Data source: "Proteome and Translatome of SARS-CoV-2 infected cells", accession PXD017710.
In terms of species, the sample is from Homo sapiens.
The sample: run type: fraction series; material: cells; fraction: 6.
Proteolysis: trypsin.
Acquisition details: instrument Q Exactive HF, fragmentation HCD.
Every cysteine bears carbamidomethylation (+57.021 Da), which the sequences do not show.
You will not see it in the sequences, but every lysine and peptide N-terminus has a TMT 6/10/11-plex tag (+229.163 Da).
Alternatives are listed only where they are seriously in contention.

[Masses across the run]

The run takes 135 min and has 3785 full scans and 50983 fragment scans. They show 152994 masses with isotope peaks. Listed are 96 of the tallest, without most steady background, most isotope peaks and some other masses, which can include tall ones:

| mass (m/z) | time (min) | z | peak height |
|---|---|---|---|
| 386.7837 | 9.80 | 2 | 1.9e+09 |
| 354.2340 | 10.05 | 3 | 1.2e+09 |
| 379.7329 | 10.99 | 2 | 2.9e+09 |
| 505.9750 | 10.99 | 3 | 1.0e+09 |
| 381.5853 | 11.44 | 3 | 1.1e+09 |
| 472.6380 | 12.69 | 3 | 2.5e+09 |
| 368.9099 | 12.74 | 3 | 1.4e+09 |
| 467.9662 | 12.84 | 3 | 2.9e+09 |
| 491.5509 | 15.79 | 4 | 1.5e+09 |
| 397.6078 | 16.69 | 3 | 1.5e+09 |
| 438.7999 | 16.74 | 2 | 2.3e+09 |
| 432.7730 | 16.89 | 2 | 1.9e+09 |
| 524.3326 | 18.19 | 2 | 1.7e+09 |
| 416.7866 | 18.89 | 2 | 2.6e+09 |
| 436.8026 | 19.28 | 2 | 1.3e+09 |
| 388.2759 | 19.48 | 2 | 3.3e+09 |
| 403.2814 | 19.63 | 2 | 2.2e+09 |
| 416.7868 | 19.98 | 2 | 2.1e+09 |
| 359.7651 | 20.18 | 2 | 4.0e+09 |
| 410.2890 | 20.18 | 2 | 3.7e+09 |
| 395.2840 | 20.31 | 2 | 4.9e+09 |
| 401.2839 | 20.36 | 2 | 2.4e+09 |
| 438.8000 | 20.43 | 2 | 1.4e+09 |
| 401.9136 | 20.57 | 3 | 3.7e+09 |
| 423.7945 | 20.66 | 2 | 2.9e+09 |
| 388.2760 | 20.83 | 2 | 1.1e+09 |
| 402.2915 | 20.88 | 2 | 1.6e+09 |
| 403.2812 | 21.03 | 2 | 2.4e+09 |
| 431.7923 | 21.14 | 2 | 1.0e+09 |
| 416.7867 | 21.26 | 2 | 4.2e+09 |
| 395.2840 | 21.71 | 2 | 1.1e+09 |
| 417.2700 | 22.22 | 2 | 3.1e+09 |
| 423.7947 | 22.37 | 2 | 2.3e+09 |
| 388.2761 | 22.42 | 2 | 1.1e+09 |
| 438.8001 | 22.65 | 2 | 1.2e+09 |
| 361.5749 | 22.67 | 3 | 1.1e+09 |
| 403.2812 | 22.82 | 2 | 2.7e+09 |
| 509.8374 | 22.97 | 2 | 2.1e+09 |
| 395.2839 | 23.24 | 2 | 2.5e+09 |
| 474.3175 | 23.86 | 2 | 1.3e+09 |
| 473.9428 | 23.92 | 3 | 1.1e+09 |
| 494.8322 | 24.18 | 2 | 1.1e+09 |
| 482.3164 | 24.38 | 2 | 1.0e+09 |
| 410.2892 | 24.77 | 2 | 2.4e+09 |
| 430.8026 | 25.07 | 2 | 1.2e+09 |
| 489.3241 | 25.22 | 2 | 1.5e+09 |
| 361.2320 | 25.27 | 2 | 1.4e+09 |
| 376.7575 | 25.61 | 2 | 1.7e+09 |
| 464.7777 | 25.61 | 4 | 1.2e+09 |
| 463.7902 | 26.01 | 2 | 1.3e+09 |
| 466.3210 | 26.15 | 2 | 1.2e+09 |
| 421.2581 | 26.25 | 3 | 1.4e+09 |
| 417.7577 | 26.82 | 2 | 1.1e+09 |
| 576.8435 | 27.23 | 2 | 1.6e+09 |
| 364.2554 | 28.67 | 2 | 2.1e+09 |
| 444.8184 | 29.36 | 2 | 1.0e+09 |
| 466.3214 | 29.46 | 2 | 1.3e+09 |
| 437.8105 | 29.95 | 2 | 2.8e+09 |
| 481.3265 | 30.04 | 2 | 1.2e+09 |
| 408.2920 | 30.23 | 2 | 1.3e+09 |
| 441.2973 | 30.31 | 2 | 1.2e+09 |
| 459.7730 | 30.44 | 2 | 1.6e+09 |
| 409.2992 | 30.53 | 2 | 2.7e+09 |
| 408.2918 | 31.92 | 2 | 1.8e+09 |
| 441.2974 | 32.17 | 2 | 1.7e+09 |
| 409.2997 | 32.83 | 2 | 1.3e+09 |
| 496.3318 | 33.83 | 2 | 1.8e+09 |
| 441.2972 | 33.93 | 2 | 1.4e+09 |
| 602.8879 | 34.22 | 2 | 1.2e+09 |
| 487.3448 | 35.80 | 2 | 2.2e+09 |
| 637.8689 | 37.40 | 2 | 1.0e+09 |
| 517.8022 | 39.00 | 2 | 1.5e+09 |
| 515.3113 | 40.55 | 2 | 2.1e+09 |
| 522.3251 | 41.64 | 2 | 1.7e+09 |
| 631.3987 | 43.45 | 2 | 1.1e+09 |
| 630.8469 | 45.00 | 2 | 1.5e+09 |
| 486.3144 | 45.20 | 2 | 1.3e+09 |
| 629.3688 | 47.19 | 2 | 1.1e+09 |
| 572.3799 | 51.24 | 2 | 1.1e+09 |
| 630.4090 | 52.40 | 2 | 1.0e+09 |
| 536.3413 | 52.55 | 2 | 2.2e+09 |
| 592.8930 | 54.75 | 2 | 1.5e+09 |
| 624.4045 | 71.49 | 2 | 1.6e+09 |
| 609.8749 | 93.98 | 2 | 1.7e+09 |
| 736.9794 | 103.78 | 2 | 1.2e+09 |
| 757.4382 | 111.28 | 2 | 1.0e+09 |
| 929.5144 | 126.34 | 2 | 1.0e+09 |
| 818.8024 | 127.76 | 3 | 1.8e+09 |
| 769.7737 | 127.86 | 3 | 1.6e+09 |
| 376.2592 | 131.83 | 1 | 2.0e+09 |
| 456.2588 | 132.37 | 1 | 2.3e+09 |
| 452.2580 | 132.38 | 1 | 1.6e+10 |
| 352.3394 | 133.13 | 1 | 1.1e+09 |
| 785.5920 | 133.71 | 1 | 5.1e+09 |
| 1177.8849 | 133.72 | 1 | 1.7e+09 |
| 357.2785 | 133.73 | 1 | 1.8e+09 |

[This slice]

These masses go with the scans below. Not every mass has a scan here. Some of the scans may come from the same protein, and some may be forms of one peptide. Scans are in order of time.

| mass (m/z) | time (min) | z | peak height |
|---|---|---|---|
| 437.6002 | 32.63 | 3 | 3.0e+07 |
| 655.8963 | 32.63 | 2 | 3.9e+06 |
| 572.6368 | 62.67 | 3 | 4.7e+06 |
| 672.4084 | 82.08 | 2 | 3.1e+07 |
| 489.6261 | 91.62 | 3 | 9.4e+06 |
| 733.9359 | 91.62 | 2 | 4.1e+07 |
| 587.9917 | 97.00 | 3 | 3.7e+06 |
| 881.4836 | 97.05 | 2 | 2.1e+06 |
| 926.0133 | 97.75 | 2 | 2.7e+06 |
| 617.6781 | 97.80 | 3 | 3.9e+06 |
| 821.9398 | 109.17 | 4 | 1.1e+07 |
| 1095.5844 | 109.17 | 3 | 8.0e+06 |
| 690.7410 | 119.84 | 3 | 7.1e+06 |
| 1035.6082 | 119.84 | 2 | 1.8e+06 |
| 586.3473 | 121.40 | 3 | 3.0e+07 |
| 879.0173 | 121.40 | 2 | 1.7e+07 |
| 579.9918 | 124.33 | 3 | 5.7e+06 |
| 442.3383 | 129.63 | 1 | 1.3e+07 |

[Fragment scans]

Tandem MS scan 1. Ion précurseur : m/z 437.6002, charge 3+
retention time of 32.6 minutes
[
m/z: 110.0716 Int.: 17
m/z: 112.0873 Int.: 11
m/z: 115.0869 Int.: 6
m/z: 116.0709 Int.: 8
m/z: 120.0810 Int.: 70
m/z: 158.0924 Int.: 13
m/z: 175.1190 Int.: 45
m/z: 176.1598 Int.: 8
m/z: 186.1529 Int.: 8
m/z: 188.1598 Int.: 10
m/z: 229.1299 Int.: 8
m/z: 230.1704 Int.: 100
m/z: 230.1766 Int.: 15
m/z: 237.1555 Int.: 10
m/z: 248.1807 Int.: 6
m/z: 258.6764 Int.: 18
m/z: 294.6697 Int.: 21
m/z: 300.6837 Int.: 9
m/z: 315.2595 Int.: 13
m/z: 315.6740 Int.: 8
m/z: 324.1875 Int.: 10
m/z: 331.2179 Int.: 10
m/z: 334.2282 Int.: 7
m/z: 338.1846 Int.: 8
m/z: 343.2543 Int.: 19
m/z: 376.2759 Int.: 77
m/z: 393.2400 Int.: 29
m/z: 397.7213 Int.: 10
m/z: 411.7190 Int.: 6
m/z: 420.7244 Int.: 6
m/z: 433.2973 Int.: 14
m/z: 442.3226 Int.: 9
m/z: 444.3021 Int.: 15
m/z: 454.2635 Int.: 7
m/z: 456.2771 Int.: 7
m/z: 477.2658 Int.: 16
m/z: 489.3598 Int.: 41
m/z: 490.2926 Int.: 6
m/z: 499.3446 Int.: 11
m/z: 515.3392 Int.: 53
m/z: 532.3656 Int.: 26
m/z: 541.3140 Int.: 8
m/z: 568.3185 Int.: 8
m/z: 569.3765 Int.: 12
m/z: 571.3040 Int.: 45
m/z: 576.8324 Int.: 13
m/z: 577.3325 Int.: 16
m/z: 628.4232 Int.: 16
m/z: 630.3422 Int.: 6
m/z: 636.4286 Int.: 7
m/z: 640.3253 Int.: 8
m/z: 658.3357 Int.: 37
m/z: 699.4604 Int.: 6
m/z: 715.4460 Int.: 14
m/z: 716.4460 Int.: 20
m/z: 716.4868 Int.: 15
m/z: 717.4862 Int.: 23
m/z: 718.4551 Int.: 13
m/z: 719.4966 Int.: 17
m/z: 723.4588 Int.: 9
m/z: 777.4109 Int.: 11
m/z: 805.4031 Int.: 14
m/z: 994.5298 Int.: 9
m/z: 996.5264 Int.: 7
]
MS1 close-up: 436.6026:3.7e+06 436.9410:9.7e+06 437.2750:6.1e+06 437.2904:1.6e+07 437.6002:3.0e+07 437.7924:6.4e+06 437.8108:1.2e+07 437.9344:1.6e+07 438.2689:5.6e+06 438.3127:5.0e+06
Candidate: SRDSFLK [near certain]
Ion assignments:
ion	m/z
imm R-NH3	112.0873
imm F	120.0810
tag ion	230.1704
b2²⁺	237.1555
b3²⁺	294.6697
b4²⁺	338.1846
y1	376.2759
b5²⁺	411.7190
b2-NH3	456.2771
y2	489.3598
b3-NH3	571.3040
y3	636.4286
b4-NH3	658.3357
y4	723.4588
b5-NH3	805.4031

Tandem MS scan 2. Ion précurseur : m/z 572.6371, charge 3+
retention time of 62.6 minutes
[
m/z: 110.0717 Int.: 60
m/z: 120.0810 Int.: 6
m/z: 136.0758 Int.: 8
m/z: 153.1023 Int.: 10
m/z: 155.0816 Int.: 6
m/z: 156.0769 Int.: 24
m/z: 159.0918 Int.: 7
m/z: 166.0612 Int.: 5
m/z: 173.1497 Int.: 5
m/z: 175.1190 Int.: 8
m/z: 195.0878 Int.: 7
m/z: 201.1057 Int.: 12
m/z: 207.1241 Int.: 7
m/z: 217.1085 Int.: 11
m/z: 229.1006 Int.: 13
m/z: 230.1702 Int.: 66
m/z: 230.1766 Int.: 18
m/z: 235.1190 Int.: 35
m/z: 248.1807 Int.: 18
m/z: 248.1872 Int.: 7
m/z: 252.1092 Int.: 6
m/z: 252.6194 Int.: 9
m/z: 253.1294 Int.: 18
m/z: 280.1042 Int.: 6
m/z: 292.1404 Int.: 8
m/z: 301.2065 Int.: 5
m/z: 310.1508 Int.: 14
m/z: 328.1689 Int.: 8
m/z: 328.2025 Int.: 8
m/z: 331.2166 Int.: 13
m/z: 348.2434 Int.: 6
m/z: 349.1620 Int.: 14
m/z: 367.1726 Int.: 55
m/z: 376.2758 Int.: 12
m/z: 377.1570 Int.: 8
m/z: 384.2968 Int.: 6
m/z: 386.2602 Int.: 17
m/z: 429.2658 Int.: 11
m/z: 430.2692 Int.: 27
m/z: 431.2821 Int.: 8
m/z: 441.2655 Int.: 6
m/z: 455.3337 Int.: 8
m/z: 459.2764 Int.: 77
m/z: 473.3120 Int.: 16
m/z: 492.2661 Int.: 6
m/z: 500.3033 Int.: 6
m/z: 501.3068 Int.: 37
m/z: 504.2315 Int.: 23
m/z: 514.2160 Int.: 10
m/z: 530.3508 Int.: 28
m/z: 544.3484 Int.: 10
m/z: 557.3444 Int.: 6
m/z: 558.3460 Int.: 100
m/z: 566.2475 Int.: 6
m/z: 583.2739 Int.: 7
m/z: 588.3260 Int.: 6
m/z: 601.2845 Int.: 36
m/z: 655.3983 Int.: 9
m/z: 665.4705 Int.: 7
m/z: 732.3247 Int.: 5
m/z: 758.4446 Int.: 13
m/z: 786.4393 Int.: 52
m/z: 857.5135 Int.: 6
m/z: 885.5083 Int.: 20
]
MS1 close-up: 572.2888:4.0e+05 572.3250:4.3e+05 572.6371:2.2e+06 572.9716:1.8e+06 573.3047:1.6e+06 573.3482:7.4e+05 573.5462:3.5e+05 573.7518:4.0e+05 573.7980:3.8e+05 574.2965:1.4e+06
Candidate: TQVPMVVMPHGGPH [near certain]
Ion assignments:
ion	m/z
imm H	110.0717
internal GP	155.0816
y1	156.0769
internal HG	195.0878
internal PM-CO	201.1057
internal PM	229.1006
tag ion	230.1702
y2-H2O	235.1190
internal HGG	252.1092
y5²⁺	252.6194
y2	253.1294
y3-H2O	292.1404
y3	310.1508
internal VPM	328.1689
b1	331.2166
y4-H2O	349.1620
y4	367.1726
a2	431.2821
b2-H2O	441.2655
b2	459.2764
y5	504.2315
a3	530.3508
b3	558.3460
y6	601.2845
b4	655.3983
y7	732.3247
a5	758.4446
b5	786.4393
a6	857.5135
b6	885.5083

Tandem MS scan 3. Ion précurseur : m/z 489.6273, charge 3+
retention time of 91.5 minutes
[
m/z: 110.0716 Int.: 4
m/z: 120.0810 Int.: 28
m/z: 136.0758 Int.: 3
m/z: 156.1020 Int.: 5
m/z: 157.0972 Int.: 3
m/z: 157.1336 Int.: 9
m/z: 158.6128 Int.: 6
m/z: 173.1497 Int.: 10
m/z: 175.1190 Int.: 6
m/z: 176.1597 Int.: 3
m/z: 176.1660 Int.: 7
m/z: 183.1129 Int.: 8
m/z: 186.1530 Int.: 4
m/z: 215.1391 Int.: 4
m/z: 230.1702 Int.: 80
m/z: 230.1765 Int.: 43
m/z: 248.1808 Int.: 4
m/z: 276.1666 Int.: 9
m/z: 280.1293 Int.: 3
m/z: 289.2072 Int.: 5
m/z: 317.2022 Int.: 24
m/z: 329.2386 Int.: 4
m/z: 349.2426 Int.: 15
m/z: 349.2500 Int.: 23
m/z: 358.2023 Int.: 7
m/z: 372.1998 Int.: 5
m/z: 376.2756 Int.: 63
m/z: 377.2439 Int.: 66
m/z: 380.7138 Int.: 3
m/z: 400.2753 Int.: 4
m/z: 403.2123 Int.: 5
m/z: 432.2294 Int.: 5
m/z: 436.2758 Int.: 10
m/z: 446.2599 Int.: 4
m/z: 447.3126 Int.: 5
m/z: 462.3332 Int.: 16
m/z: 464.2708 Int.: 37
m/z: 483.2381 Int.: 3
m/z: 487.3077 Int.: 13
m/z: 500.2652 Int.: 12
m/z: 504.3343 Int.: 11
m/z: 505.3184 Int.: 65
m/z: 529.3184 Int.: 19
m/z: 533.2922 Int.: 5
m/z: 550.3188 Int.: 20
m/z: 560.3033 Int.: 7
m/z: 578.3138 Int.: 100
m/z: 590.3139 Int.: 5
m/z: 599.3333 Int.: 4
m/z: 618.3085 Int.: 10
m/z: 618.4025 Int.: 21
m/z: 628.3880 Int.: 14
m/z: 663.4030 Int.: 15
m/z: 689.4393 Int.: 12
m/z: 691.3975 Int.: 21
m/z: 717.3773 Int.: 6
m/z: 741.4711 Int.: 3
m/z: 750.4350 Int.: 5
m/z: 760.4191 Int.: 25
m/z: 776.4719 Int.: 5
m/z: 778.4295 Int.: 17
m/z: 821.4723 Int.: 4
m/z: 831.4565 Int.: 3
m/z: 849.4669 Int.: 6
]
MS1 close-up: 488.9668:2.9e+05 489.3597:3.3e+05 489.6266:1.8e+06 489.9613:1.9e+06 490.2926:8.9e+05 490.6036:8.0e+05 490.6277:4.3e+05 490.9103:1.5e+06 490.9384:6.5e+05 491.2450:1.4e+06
Candidate: SFNLSALEK [near certain]
Ion assignments:
ion	m/z
imm F	120.0810
tag ion	230.1702
a1	289.2072
b1	317.2022
y1	376.2756
a2	436.2758
b2-H2O	446.2599
b2	464.2708
y2-H2O	487.3077
y2	505.3184
a3	550.3188
b3-H2O	560.3033
b3	578.3138
y3	618.4025
a4	663.4030
y4	689.4393
b4	691.3975
a5	750.4350
b5-H2O	760.4191
y5	776.4719
b5	778.4295
a6	821.4723
b6-H2O	831.4565
b6	849.4669

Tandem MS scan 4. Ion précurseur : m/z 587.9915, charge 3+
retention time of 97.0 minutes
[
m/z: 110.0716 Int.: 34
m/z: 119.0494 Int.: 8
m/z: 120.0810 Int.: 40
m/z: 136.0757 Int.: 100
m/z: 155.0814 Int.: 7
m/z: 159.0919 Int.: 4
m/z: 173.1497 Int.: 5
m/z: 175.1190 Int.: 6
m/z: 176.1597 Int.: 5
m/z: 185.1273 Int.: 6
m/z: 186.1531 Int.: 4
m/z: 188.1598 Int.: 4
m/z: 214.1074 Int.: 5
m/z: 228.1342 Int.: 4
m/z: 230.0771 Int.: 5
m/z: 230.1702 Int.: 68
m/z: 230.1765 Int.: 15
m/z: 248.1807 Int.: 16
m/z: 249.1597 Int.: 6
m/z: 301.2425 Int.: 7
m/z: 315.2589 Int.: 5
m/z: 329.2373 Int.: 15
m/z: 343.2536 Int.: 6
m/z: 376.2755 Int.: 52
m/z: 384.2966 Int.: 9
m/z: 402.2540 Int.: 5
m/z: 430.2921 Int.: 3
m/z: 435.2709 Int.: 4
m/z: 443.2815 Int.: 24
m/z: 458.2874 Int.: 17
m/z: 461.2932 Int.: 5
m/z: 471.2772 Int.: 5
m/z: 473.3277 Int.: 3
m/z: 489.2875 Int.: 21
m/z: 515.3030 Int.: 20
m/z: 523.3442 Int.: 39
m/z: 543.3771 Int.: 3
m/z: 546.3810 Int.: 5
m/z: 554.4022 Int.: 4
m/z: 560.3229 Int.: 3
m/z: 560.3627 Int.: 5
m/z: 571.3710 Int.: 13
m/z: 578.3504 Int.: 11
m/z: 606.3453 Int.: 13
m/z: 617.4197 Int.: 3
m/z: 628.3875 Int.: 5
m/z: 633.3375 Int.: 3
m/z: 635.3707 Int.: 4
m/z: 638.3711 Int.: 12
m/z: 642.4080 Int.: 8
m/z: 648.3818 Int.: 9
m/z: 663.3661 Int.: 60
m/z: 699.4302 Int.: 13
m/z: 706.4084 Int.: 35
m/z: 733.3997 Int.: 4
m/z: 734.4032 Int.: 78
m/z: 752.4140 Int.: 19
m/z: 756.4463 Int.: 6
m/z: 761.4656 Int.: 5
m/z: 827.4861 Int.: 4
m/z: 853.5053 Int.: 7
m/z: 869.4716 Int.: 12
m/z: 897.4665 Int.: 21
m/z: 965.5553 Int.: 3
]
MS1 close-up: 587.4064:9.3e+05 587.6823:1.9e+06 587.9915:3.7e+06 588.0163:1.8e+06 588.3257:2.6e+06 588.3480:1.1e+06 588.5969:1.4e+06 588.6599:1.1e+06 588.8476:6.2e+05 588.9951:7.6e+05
Candidate: VNYGAYINDFK [near certain]
Ion assignments:
ion	m/z
imm F	120.0810
imm Y	136.0757
internal IN	228.1342
internal ND	230.0771
tag ion	230.1702
a1	301.2425
b1	329.2373
y1	376.2755
b2	443.2815
y2	523.3442
a3	578.3504
b3	606.3453
a4	635.3707
y3	638.3711
b4	663.3661
a5	706.4084
b5	734.4032
y4	752.4140
a6	869.4716
b6	897.4665

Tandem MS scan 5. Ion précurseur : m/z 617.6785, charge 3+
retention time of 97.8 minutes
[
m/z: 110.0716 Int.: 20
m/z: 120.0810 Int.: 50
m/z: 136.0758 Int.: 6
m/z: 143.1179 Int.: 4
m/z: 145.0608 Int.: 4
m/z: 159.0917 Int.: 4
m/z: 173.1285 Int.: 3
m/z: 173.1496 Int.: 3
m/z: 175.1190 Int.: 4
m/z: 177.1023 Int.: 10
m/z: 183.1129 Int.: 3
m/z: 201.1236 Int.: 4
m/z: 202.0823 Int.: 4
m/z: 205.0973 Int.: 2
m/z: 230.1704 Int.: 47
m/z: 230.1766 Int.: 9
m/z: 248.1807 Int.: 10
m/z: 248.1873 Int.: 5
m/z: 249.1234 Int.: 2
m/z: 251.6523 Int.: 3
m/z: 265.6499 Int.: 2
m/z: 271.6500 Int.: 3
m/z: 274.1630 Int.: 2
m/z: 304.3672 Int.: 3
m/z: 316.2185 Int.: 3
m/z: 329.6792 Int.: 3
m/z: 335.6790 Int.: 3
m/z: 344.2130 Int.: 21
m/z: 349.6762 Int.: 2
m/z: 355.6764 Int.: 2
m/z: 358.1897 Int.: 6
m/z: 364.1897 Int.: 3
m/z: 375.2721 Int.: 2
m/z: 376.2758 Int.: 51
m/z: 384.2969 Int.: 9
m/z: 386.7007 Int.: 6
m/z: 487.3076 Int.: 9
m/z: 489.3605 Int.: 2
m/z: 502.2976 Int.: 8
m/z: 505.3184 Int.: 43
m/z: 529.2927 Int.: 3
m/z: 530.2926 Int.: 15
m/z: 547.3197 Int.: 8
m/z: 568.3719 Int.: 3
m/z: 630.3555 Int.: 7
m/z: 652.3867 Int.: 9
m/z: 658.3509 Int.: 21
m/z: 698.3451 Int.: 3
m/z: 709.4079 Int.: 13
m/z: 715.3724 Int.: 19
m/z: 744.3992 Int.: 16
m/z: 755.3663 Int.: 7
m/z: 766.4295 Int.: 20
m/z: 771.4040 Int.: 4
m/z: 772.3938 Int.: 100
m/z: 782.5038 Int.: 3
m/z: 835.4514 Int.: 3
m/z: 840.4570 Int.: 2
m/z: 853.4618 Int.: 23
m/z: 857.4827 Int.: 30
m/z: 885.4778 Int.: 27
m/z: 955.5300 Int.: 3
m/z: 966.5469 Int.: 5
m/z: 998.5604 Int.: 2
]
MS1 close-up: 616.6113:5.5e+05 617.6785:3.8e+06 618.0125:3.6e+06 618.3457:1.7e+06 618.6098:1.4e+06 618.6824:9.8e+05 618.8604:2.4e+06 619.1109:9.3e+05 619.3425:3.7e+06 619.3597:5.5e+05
Candidate: NWQGGILSGGFEK [near certain]
Ion assignments:
ion	m/z
imm F	120.0810
internal SG	145.0608
imm W	159.0917
internal LS-CO	173.1285
internal GF-CO	177.1023
internal LS-H2O	183.1129
internal LS	201.1236
internal SGG	202.0823
internal GF	205.0973
tag ion	230.1704
a1	316.2185
b1	344.2130
y1	376.2758
y2-H2O	487.3076
a2	502.2976
y2	505.3184
b2	530.2926
a3	630.3555
y3	652.3867
b3	658.3509
b4-NH3	698.3451
y4	709.4079
b4	715.3724
a5	744.3992
b5-NH3	755.3663
y5	766.4295
b5	772.3938
y6-H2O	835.4514
y6	853.4618
a6	857.4827
b6	885.4778
y7	966.5469
b7	998.5604

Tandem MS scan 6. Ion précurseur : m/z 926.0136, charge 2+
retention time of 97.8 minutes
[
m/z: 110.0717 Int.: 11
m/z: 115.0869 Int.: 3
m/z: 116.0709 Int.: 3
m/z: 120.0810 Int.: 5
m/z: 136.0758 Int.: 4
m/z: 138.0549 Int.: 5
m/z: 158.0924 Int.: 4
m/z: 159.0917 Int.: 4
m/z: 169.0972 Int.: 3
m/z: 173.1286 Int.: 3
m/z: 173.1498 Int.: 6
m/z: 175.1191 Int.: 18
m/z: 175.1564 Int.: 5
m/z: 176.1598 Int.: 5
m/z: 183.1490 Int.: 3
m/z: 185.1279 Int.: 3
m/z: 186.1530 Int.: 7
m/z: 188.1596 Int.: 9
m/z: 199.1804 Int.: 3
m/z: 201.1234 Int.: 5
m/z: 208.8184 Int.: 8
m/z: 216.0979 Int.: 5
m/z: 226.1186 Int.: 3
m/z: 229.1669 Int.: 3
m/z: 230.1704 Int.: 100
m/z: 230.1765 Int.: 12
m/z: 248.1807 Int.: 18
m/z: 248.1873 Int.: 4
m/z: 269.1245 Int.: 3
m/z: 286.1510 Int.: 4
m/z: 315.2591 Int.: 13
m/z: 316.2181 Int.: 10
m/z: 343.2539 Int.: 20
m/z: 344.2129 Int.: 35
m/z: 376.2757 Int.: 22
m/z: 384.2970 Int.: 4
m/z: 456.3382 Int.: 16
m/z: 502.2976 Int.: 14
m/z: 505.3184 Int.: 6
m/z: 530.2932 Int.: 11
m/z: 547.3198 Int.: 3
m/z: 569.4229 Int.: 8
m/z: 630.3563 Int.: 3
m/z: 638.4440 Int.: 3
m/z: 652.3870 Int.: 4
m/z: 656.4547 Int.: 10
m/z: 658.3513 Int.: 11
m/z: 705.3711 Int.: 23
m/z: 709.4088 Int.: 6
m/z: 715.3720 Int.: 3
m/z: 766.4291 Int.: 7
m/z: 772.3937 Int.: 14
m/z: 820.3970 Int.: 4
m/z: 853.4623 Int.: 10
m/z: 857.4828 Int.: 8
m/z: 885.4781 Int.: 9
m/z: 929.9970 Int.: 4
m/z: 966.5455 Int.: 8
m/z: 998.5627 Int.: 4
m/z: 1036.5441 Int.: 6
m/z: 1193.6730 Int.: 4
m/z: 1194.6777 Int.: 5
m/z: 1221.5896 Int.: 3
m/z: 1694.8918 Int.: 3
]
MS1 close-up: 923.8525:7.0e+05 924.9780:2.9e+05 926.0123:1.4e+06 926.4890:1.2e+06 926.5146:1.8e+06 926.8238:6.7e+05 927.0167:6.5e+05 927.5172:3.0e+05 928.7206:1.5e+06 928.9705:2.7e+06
Same neutral mass as scan 5, in a different charge state and at about the same time. The peaks in common include scan 5's b7, y1, y2, y3, y4, y5, y6 and y7.
Candidate: NWQGGILSGGFEK [near certain]
Ion assignments:
ion	m/z
imm F	120.0810
imm W	159.0917
tag ion	230.1704
a1	316.2181
b1	344.2129
y1	376.2757
a2	502.2976
y2	505.3184
b2	530.2932
a3	630.3563
y3	652.3870
b3	658.3513
y4	709.4088
b4	715.3720
y5	766.4291
b5	772.3937
y6	853.4623
a6	857.4828
b6	885.4781
y7	966.5455
b7	998.5627
y10	1193.6730
y10 13C	1194.6777
Probably co-isolated: LLISLSQGNRDESTNVDMSLAQR [z=3] - y1 175.1191, b2 456.3382, b3 569.4229, b4 656.4547, y6 705.3711, y7 820.3970, y11 1221.5896

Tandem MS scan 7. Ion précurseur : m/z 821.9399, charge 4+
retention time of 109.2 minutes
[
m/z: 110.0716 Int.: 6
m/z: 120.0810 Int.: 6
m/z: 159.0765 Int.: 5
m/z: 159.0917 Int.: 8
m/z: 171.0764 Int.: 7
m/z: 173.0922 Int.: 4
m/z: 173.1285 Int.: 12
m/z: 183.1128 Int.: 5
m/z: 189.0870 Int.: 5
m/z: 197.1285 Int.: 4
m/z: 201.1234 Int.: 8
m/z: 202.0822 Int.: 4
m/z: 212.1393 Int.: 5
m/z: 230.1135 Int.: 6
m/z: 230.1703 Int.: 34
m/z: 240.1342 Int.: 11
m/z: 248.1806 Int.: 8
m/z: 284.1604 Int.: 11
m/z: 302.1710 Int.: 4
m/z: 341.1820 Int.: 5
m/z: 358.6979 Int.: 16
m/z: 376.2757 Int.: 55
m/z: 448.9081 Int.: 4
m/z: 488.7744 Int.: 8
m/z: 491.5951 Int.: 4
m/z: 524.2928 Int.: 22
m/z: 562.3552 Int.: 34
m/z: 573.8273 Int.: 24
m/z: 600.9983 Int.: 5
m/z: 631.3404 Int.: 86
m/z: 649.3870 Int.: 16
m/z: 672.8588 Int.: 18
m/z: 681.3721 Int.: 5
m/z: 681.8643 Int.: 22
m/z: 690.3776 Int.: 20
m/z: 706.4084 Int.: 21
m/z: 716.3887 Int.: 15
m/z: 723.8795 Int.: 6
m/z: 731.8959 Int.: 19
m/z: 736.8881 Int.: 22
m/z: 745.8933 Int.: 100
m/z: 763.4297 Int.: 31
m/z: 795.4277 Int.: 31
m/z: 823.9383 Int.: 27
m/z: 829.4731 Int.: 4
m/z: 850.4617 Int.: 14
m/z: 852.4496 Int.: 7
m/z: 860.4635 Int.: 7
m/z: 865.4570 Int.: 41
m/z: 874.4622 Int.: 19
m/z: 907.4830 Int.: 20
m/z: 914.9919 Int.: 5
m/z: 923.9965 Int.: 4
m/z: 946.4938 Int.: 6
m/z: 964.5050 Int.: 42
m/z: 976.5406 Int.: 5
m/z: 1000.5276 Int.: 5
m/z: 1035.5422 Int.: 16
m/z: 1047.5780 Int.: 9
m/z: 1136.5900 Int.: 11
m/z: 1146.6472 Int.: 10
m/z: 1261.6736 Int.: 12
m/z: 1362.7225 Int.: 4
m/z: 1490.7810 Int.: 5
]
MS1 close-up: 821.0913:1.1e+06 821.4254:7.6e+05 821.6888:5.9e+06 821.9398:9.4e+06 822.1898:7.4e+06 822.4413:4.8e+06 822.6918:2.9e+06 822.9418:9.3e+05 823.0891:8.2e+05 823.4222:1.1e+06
Candidate: SRQDLFAVDTQVGTVTSLTAGGSGGSWK as its M+1 isotope [near certain]
Ion assignments:
ion	m/z
imm F	120.0810
internal GT	159.0765
imm W	159.0917
internal TS-H2O	171.0764
internal TA	173.0922
internal TV-CO	173.1285
internal TV-H2O	183.1128
internal TS	189.0870
internal TV	201.1234
internal GGS	202.0822
internal TQ	230.1135
tag ion	230.1703
internal TVT-H2O	284.1604
internal TVT	302.1710
b4²⁺	358.6979
y1	376.2757
b6²⁺	488.7744
b7²⁺	524.2928
y2	562.3552
b8²⁺	573.8273
b9²⁺	631.3404
y3	649.3870
b10-H2O²⁺	672.8588
b10²⁺	681.8643
y4	706.4084
b4	716.3887
b11-H2O²⁺	736.8881
b11²⁺	745.8933
y5	763.4297
b12²⁺	795.4277
b13²⁺	823.9383
b5	829.4731
y6	850.4617
b14-H2O²⁺	865.4570
b14²⁺	874.4622
y7	907.4830
b15-H2O²⁺	914.9919
b15²⁺	923.9965
y8-H2O	946.4938
y8	964.5050
b6	976.5406
y9	1035.5422
b7	1047.5780
y10	1136.5900
b8	1146.6472
b9	1261.6736
b10	1362.7225
b11	1490.7810

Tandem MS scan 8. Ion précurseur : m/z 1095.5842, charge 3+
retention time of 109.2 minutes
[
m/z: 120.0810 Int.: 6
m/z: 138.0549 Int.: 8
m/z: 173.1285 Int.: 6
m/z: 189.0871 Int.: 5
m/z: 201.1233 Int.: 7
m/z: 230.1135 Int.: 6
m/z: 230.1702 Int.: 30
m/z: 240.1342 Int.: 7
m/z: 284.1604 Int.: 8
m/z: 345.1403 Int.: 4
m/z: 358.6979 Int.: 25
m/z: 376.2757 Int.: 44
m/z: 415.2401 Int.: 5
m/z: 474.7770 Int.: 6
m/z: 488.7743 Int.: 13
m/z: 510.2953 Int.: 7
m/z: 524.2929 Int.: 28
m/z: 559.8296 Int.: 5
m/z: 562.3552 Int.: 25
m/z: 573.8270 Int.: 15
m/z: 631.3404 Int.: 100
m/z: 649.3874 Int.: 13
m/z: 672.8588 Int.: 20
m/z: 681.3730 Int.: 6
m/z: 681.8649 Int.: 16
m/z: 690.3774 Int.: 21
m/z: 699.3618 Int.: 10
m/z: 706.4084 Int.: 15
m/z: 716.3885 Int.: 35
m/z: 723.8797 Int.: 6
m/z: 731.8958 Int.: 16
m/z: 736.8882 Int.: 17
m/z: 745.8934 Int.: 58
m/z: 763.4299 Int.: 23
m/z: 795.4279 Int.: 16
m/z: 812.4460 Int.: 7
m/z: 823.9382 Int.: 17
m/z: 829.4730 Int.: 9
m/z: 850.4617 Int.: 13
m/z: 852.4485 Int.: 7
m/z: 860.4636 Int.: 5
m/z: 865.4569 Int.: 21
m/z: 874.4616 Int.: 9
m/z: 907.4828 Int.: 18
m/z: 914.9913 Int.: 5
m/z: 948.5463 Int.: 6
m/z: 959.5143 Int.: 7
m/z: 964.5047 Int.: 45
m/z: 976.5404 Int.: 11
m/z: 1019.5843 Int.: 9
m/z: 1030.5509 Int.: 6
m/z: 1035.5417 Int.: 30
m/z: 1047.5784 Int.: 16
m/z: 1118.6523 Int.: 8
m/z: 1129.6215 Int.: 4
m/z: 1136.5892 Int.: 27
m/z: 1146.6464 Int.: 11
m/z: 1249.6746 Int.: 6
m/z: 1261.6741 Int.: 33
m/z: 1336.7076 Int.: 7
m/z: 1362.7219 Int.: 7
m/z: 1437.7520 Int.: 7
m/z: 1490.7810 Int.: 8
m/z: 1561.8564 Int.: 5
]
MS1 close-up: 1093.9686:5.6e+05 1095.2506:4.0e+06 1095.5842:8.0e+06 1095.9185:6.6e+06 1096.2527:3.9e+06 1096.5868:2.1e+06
Candidate: SRQDLFAVDTQVGTVTSLTAGGSGGSWK as its M+1 isotope [near certain]
Ion assignments:
ion	m/z
imm F	120.0810
internal TV-CO	173.1285
internal TS	189.0871
internal TV	201.1233
internal TQ	230.1135
tag ion	230.1702
internal DTQ	345.1403
b4²⁺	358.6979
y1	376.2757
b5²⁺	415.2401
b6²⁺	488.7743
b7²⁺	524.2929
y2	562.3552
b8²⁺	573.8270
b9²⁺	631.3404
y3	649.3874
b10-H2O²⁺	672.8588
b10²⁺	681.8649
b4-NH3	699.3618
y4	706.4084
b4	716.3885
b11-H2O²⁺	736.8882
b11²⁺	745.8934
y5	763.4299
b12²⁺	795.4279
b5-NH3	812.4460
b13²⁺	823.9382
b5	829.4730
y6	850.4617
b14-H2O²⁺	865.4569
b14²⁺	874.4616
y7	907.4828
b15-H2O²⁺	914.9913
a6	948.5463
b6-NH3	959.5143
y8	964.5047
b6	976.5404
a7	1019.5843
b7-NH3	1030.5509
y9	1035.5417
b7	1047.5784
a8	1118.6523
b8-NH3	1129.6215
y10	1136.5892
b8	1146.6464
y11	1249.6746
b9	1261.6741
y12	1336.7076
b10	1362.7219
y13	1437.7520
b11	1490.7810

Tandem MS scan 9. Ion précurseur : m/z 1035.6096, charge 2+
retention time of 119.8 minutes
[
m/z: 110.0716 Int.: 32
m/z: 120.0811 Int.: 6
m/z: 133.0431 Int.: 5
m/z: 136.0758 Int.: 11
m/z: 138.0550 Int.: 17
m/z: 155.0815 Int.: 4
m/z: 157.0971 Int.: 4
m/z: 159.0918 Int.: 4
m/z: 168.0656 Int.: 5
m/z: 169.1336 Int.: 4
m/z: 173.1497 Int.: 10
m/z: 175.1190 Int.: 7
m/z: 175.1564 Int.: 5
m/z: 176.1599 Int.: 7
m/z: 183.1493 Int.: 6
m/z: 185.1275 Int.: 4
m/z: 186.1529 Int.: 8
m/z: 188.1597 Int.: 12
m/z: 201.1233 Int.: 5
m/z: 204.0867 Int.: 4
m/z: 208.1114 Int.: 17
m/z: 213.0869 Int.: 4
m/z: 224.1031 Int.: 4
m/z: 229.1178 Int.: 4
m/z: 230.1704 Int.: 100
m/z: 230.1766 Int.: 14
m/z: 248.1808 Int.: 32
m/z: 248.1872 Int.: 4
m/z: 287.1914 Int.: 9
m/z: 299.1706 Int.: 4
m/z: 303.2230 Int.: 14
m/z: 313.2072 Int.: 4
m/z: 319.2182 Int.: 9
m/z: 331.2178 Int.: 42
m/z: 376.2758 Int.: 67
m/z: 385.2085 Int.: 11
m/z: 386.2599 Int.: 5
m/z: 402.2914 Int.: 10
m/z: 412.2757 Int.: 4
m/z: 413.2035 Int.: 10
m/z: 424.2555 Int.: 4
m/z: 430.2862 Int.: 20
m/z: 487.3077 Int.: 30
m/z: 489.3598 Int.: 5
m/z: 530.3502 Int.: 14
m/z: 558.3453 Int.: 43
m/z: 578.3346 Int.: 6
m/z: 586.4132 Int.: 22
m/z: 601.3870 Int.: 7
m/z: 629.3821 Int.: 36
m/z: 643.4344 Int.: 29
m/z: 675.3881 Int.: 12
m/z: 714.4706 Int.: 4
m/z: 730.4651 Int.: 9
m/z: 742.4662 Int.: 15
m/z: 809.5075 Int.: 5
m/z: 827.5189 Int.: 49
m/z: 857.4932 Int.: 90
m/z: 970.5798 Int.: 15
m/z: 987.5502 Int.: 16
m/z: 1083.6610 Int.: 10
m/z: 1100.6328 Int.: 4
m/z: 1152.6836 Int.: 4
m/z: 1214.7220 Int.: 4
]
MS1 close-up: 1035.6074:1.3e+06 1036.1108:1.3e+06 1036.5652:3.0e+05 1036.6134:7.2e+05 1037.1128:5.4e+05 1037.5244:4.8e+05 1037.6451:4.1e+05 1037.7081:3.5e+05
Candidate: TVGAALDILCPSGPIK [near certain]
Ion assignments:
ion	m/z
imm C(cam)	133.0431
internal GP	155.0815
internal VG	157.0971
internal AL	185.1275
internal LD-CO	201.1233
internal LD	229.1178
tag ion	230.1704
internal VGAA	299.1706
a1	303.2230
b1	331.2178
y1	376.2758
a2	402.2914
b2-H2O	412.2757
b2	430.2862
b3	487.3077
y2	489.3598
a4	530.3502
b4	558.3453
y3	586.4132
a5	601.3870
b5	629.3821
y4	643.4344
a6	714.4706
y5	730.4651
b6	742.4662
y6-H2O	809.5075
y6	827.5189
b7	857.4932
b8	970.5798
y7	987.5502
b9	1083.6610
y8	1100.6328

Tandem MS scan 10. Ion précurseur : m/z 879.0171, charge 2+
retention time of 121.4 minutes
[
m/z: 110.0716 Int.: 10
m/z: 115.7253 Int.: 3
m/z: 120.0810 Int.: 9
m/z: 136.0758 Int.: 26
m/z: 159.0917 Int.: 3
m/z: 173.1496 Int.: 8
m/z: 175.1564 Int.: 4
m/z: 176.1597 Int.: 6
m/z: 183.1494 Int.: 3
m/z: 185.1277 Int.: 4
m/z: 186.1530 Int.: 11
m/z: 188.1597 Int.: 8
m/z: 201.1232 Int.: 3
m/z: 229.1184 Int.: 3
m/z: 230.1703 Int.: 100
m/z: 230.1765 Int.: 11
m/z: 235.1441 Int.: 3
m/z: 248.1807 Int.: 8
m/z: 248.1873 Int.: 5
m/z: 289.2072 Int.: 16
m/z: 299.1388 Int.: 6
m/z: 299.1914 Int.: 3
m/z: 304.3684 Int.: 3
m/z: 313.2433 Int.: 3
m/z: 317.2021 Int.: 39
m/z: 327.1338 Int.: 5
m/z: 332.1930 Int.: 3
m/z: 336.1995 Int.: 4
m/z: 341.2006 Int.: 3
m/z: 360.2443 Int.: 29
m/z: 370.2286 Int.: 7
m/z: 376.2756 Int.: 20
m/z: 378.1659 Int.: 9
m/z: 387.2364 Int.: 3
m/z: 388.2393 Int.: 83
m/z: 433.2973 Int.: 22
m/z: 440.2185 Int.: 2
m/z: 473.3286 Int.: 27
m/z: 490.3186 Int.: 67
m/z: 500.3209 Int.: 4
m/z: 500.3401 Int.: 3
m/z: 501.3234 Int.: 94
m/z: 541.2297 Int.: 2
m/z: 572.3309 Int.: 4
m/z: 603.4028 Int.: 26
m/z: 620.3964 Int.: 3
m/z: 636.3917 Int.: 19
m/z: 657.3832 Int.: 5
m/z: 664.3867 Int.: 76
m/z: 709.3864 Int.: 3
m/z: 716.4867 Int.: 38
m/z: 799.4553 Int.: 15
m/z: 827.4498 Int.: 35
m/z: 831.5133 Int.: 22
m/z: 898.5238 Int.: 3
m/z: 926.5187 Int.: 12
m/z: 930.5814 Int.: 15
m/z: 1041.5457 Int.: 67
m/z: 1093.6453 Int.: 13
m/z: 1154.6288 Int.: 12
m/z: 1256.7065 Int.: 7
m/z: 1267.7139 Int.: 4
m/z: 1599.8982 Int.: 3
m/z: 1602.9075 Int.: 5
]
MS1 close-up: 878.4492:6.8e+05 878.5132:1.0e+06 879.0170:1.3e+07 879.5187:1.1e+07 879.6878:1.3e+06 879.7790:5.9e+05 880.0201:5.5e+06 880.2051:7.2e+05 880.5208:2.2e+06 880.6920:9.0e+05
Candidate: SALYYVDLIGGK [near certain]
Ion assignments:
ion	m/z
imm Y	136.0758
internal AL	185.1277
internal DL-CO	201.1232
internal DL	229.1184
tag ion	230.1703
a1	289.2072
internal YY-CO	299.1388
b1	317.2021
internal YY	327.1338
a2	360.2443
b2-H2O	370.2286
y1	376.2756
internal YVD	378.1659
b2	388.2393
y2	433.2973
internal LYY	440.2185
a3	473.3286
y3	490.3186
b3	501.3234
internal YYVD	541.2297
y4	603.4028
a4	636.3917
b4	664.3867
y5	716.4867
a5	799.4553
b5	827.4498
y6	831.5133
a6	898.5238
b6	926.5187
y7	930.5814
b7	1041.5457
y8	1093.6453
b8	1154.6288
y9	1256.7065
b9	1267.7139

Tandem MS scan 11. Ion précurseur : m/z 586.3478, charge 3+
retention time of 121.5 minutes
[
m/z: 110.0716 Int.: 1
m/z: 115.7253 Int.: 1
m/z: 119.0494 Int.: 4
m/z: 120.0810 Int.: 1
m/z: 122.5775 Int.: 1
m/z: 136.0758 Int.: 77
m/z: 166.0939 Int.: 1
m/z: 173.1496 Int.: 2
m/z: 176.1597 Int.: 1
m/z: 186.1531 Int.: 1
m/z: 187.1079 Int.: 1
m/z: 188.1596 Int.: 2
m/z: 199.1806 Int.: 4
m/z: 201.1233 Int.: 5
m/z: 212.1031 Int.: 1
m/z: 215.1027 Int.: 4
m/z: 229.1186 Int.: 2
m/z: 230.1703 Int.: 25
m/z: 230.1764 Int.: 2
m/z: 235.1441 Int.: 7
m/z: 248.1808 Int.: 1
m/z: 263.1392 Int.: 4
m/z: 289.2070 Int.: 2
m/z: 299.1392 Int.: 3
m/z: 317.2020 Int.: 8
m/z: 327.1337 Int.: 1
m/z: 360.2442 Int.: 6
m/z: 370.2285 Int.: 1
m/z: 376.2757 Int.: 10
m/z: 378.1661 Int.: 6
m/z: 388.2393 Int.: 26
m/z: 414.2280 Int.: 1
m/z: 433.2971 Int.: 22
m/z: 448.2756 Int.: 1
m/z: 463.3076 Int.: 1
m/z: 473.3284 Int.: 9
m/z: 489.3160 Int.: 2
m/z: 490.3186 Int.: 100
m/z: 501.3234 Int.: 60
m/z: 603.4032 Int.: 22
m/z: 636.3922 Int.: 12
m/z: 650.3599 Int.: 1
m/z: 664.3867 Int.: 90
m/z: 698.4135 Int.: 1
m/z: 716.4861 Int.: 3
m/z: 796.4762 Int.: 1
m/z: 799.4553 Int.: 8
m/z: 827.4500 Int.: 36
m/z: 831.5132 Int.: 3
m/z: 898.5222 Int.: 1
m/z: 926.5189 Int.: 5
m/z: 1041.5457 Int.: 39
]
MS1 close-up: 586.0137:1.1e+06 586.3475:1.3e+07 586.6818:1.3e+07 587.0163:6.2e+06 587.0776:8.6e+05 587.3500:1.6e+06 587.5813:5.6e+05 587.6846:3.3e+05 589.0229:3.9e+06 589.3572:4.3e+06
The same neutral mass as scan 10, at another charge and at about the same time. Shared peaks include that scan's b6, b7, y1, y2, y3, y4, y5 and y6.
Candidate: SALYYVDLIGGK [near certain]
Ion assignments:
ion	m/z
imm Y	136.0758
internal VD-CO	187.1079
internal DL-CO	201.1233
internal VD	215.1027
internal DL	229.1186
tag ion	230.1703
internal YV-CO	235.1441
internal YV	263.1392
a1	289.2070
internal YY-CO	299.1392
b1	317.2020
internal YY	327.1337
a2	360.2442
b2-H2O	370.2285
y1	376.2757
internal YVD	378.1661
b2	388.2393
y2	433.2971
a3	473.3284
y3	490.3186
b3	501.3234
y4	603.4032
a4	636.3922
b4	664.3867
y5	716.4861
a5	799.4553
b5	827.4500
y6	831.5132
a6	898.5222
b6	926.5189
b7	1041.5457

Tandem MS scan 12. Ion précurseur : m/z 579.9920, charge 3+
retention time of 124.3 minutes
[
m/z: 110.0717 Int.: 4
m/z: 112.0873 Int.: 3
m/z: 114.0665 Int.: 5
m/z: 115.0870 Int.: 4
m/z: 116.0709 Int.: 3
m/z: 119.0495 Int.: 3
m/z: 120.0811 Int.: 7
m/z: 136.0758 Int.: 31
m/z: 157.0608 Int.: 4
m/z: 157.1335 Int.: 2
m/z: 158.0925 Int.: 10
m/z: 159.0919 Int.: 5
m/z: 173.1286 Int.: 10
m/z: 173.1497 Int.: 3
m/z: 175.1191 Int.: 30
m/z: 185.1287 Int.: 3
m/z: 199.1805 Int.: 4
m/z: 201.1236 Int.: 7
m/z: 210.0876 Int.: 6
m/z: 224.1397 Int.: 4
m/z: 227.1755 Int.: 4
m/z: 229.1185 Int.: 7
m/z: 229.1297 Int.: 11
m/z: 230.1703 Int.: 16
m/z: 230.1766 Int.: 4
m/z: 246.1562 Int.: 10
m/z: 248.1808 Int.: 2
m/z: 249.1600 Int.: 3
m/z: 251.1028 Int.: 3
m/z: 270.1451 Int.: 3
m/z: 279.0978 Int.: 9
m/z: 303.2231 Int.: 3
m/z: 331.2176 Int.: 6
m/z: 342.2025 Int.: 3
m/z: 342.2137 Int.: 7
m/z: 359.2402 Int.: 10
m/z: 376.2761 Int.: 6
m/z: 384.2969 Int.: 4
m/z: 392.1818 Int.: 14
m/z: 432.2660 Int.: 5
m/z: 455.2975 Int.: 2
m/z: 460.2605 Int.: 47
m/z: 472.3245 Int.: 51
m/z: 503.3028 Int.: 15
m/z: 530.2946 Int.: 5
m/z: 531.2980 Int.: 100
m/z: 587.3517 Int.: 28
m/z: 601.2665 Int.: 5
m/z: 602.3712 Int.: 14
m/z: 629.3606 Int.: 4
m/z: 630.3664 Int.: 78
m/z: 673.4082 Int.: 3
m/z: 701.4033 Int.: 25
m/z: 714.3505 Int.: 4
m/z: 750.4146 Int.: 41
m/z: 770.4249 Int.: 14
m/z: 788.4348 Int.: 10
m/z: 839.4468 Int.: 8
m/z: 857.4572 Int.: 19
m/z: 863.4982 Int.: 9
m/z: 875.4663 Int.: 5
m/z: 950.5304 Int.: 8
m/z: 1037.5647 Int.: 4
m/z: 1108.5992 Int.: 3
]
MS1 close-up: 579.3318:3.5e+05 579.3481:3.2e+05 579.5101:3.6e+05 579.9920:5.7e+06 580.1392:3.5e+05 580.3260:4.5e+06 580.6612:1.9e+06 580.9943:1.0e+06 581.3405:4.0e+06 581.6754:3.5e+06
Candidate: TEAVASSLYDILAR [near certain]
Ion assignments:
ion	m/z
imm R-NH3	112.0873
imm Y	136.0758
internal LA-CO	157.1335
y1-NH3	158.0925
internal SL-CO	173.1286
y1	175.1191
internal LA	185.1287
internal IL-CO	199.1805
internal SL	201.1236
internal IL	227.1755
internal DI	229.1185
y2-NH3	229.1297
tag ion	230.1703
y2	246.1562
internal YD-CO	251.1028
internal YD	279.0978
a1	303.2231
b1	331.2176
internal DIL	342.2025
y3-NH3	342.2137
y3	359.2402
internal LYD	392.1818
a2	432.2660
y4-NH3	455.2975
b2	460.2605
y4	472.3245
a3	503.3028
b3	531.2980
y5	587.3517
a4	602.3712
b4	630.3664
a5	673.4082
b5	701.4033
y6	750.4146
b6-H2O	770.4249
b6	788.4348
b7-H2O	857.4572
y7	863.4982
b7	875.4663
y8	950.5304
y9	1037.5647
y10	1108.5992

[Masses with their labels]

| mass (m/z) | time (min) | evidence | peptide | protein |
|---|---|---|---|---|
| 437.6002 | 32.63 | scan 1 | SRDSFLK | GLB1 (or a close relative) |
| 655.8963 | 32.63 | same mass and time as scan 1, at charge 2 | SRDSFLK | GLB1 (or a close relative) |
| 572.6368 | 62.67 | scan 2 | TQVPMVVMPHGGPH | APEH |
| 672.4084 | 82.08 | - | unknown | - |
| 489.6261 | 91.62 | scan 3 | SFNLSALEK | APEH |
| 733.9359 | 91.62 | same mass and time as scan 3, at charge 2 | SFNLSALEK | APEH |
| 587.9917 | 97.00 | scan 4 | VNYGAYINDFK | GLB1 |
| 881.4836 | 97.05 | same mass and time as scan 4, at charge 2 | VNYGAYINDFK | GLB1 |
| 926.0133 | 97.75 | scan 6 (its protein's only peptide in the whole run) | NWQGGILSGGFEK | PDPR (rests on one peptide) |
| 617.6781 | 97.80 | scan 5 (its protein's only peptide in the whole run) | NWQGGILSGGFEK | PDPR (rests on one peptide) |
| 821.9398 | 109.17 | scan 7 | SRQDLFAVDTQVGTVTSLTAGGSGGSWK as its M+1 isotope | APEH |
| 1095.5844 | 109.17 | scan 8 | SRQDLFAVDTQVGTVTSLTAGGSGGSWK as its M+1 isotope | APEH |
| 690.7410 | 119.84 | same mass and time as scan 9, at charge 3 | TVGAALDILCPSGPIK | GLB1 |
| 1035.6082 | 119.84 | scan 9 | TVGAALDILCPSGPIK | GLB1 |
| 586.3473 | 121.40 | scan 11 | SALYYVDLIGGK | APEH |
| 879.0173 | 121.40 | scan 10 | SALYYVDLIGGK | APEH |
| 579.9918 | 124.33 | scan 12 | TEAVASSLYDILAR | GLB1 |
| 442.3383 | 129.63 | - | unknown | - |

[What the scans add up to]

- Scans 1, 4, 9 and 12: 4 peptides of Beta-galactosidase (GLB1, P16278). These scans cover residues 37-43, 286-299, 384-399 and 483-493 of its 677 residues. 1 of the peptides could also come from a close relative.
- Scans 2, 3, 7, 8, 10 and 11: 4 peptides of Acylamino-acid-releasing enzyme (APEH, P13798). These scans cover residues 132-140, 280-291, 384-411 and 498-511 of its 732 residues.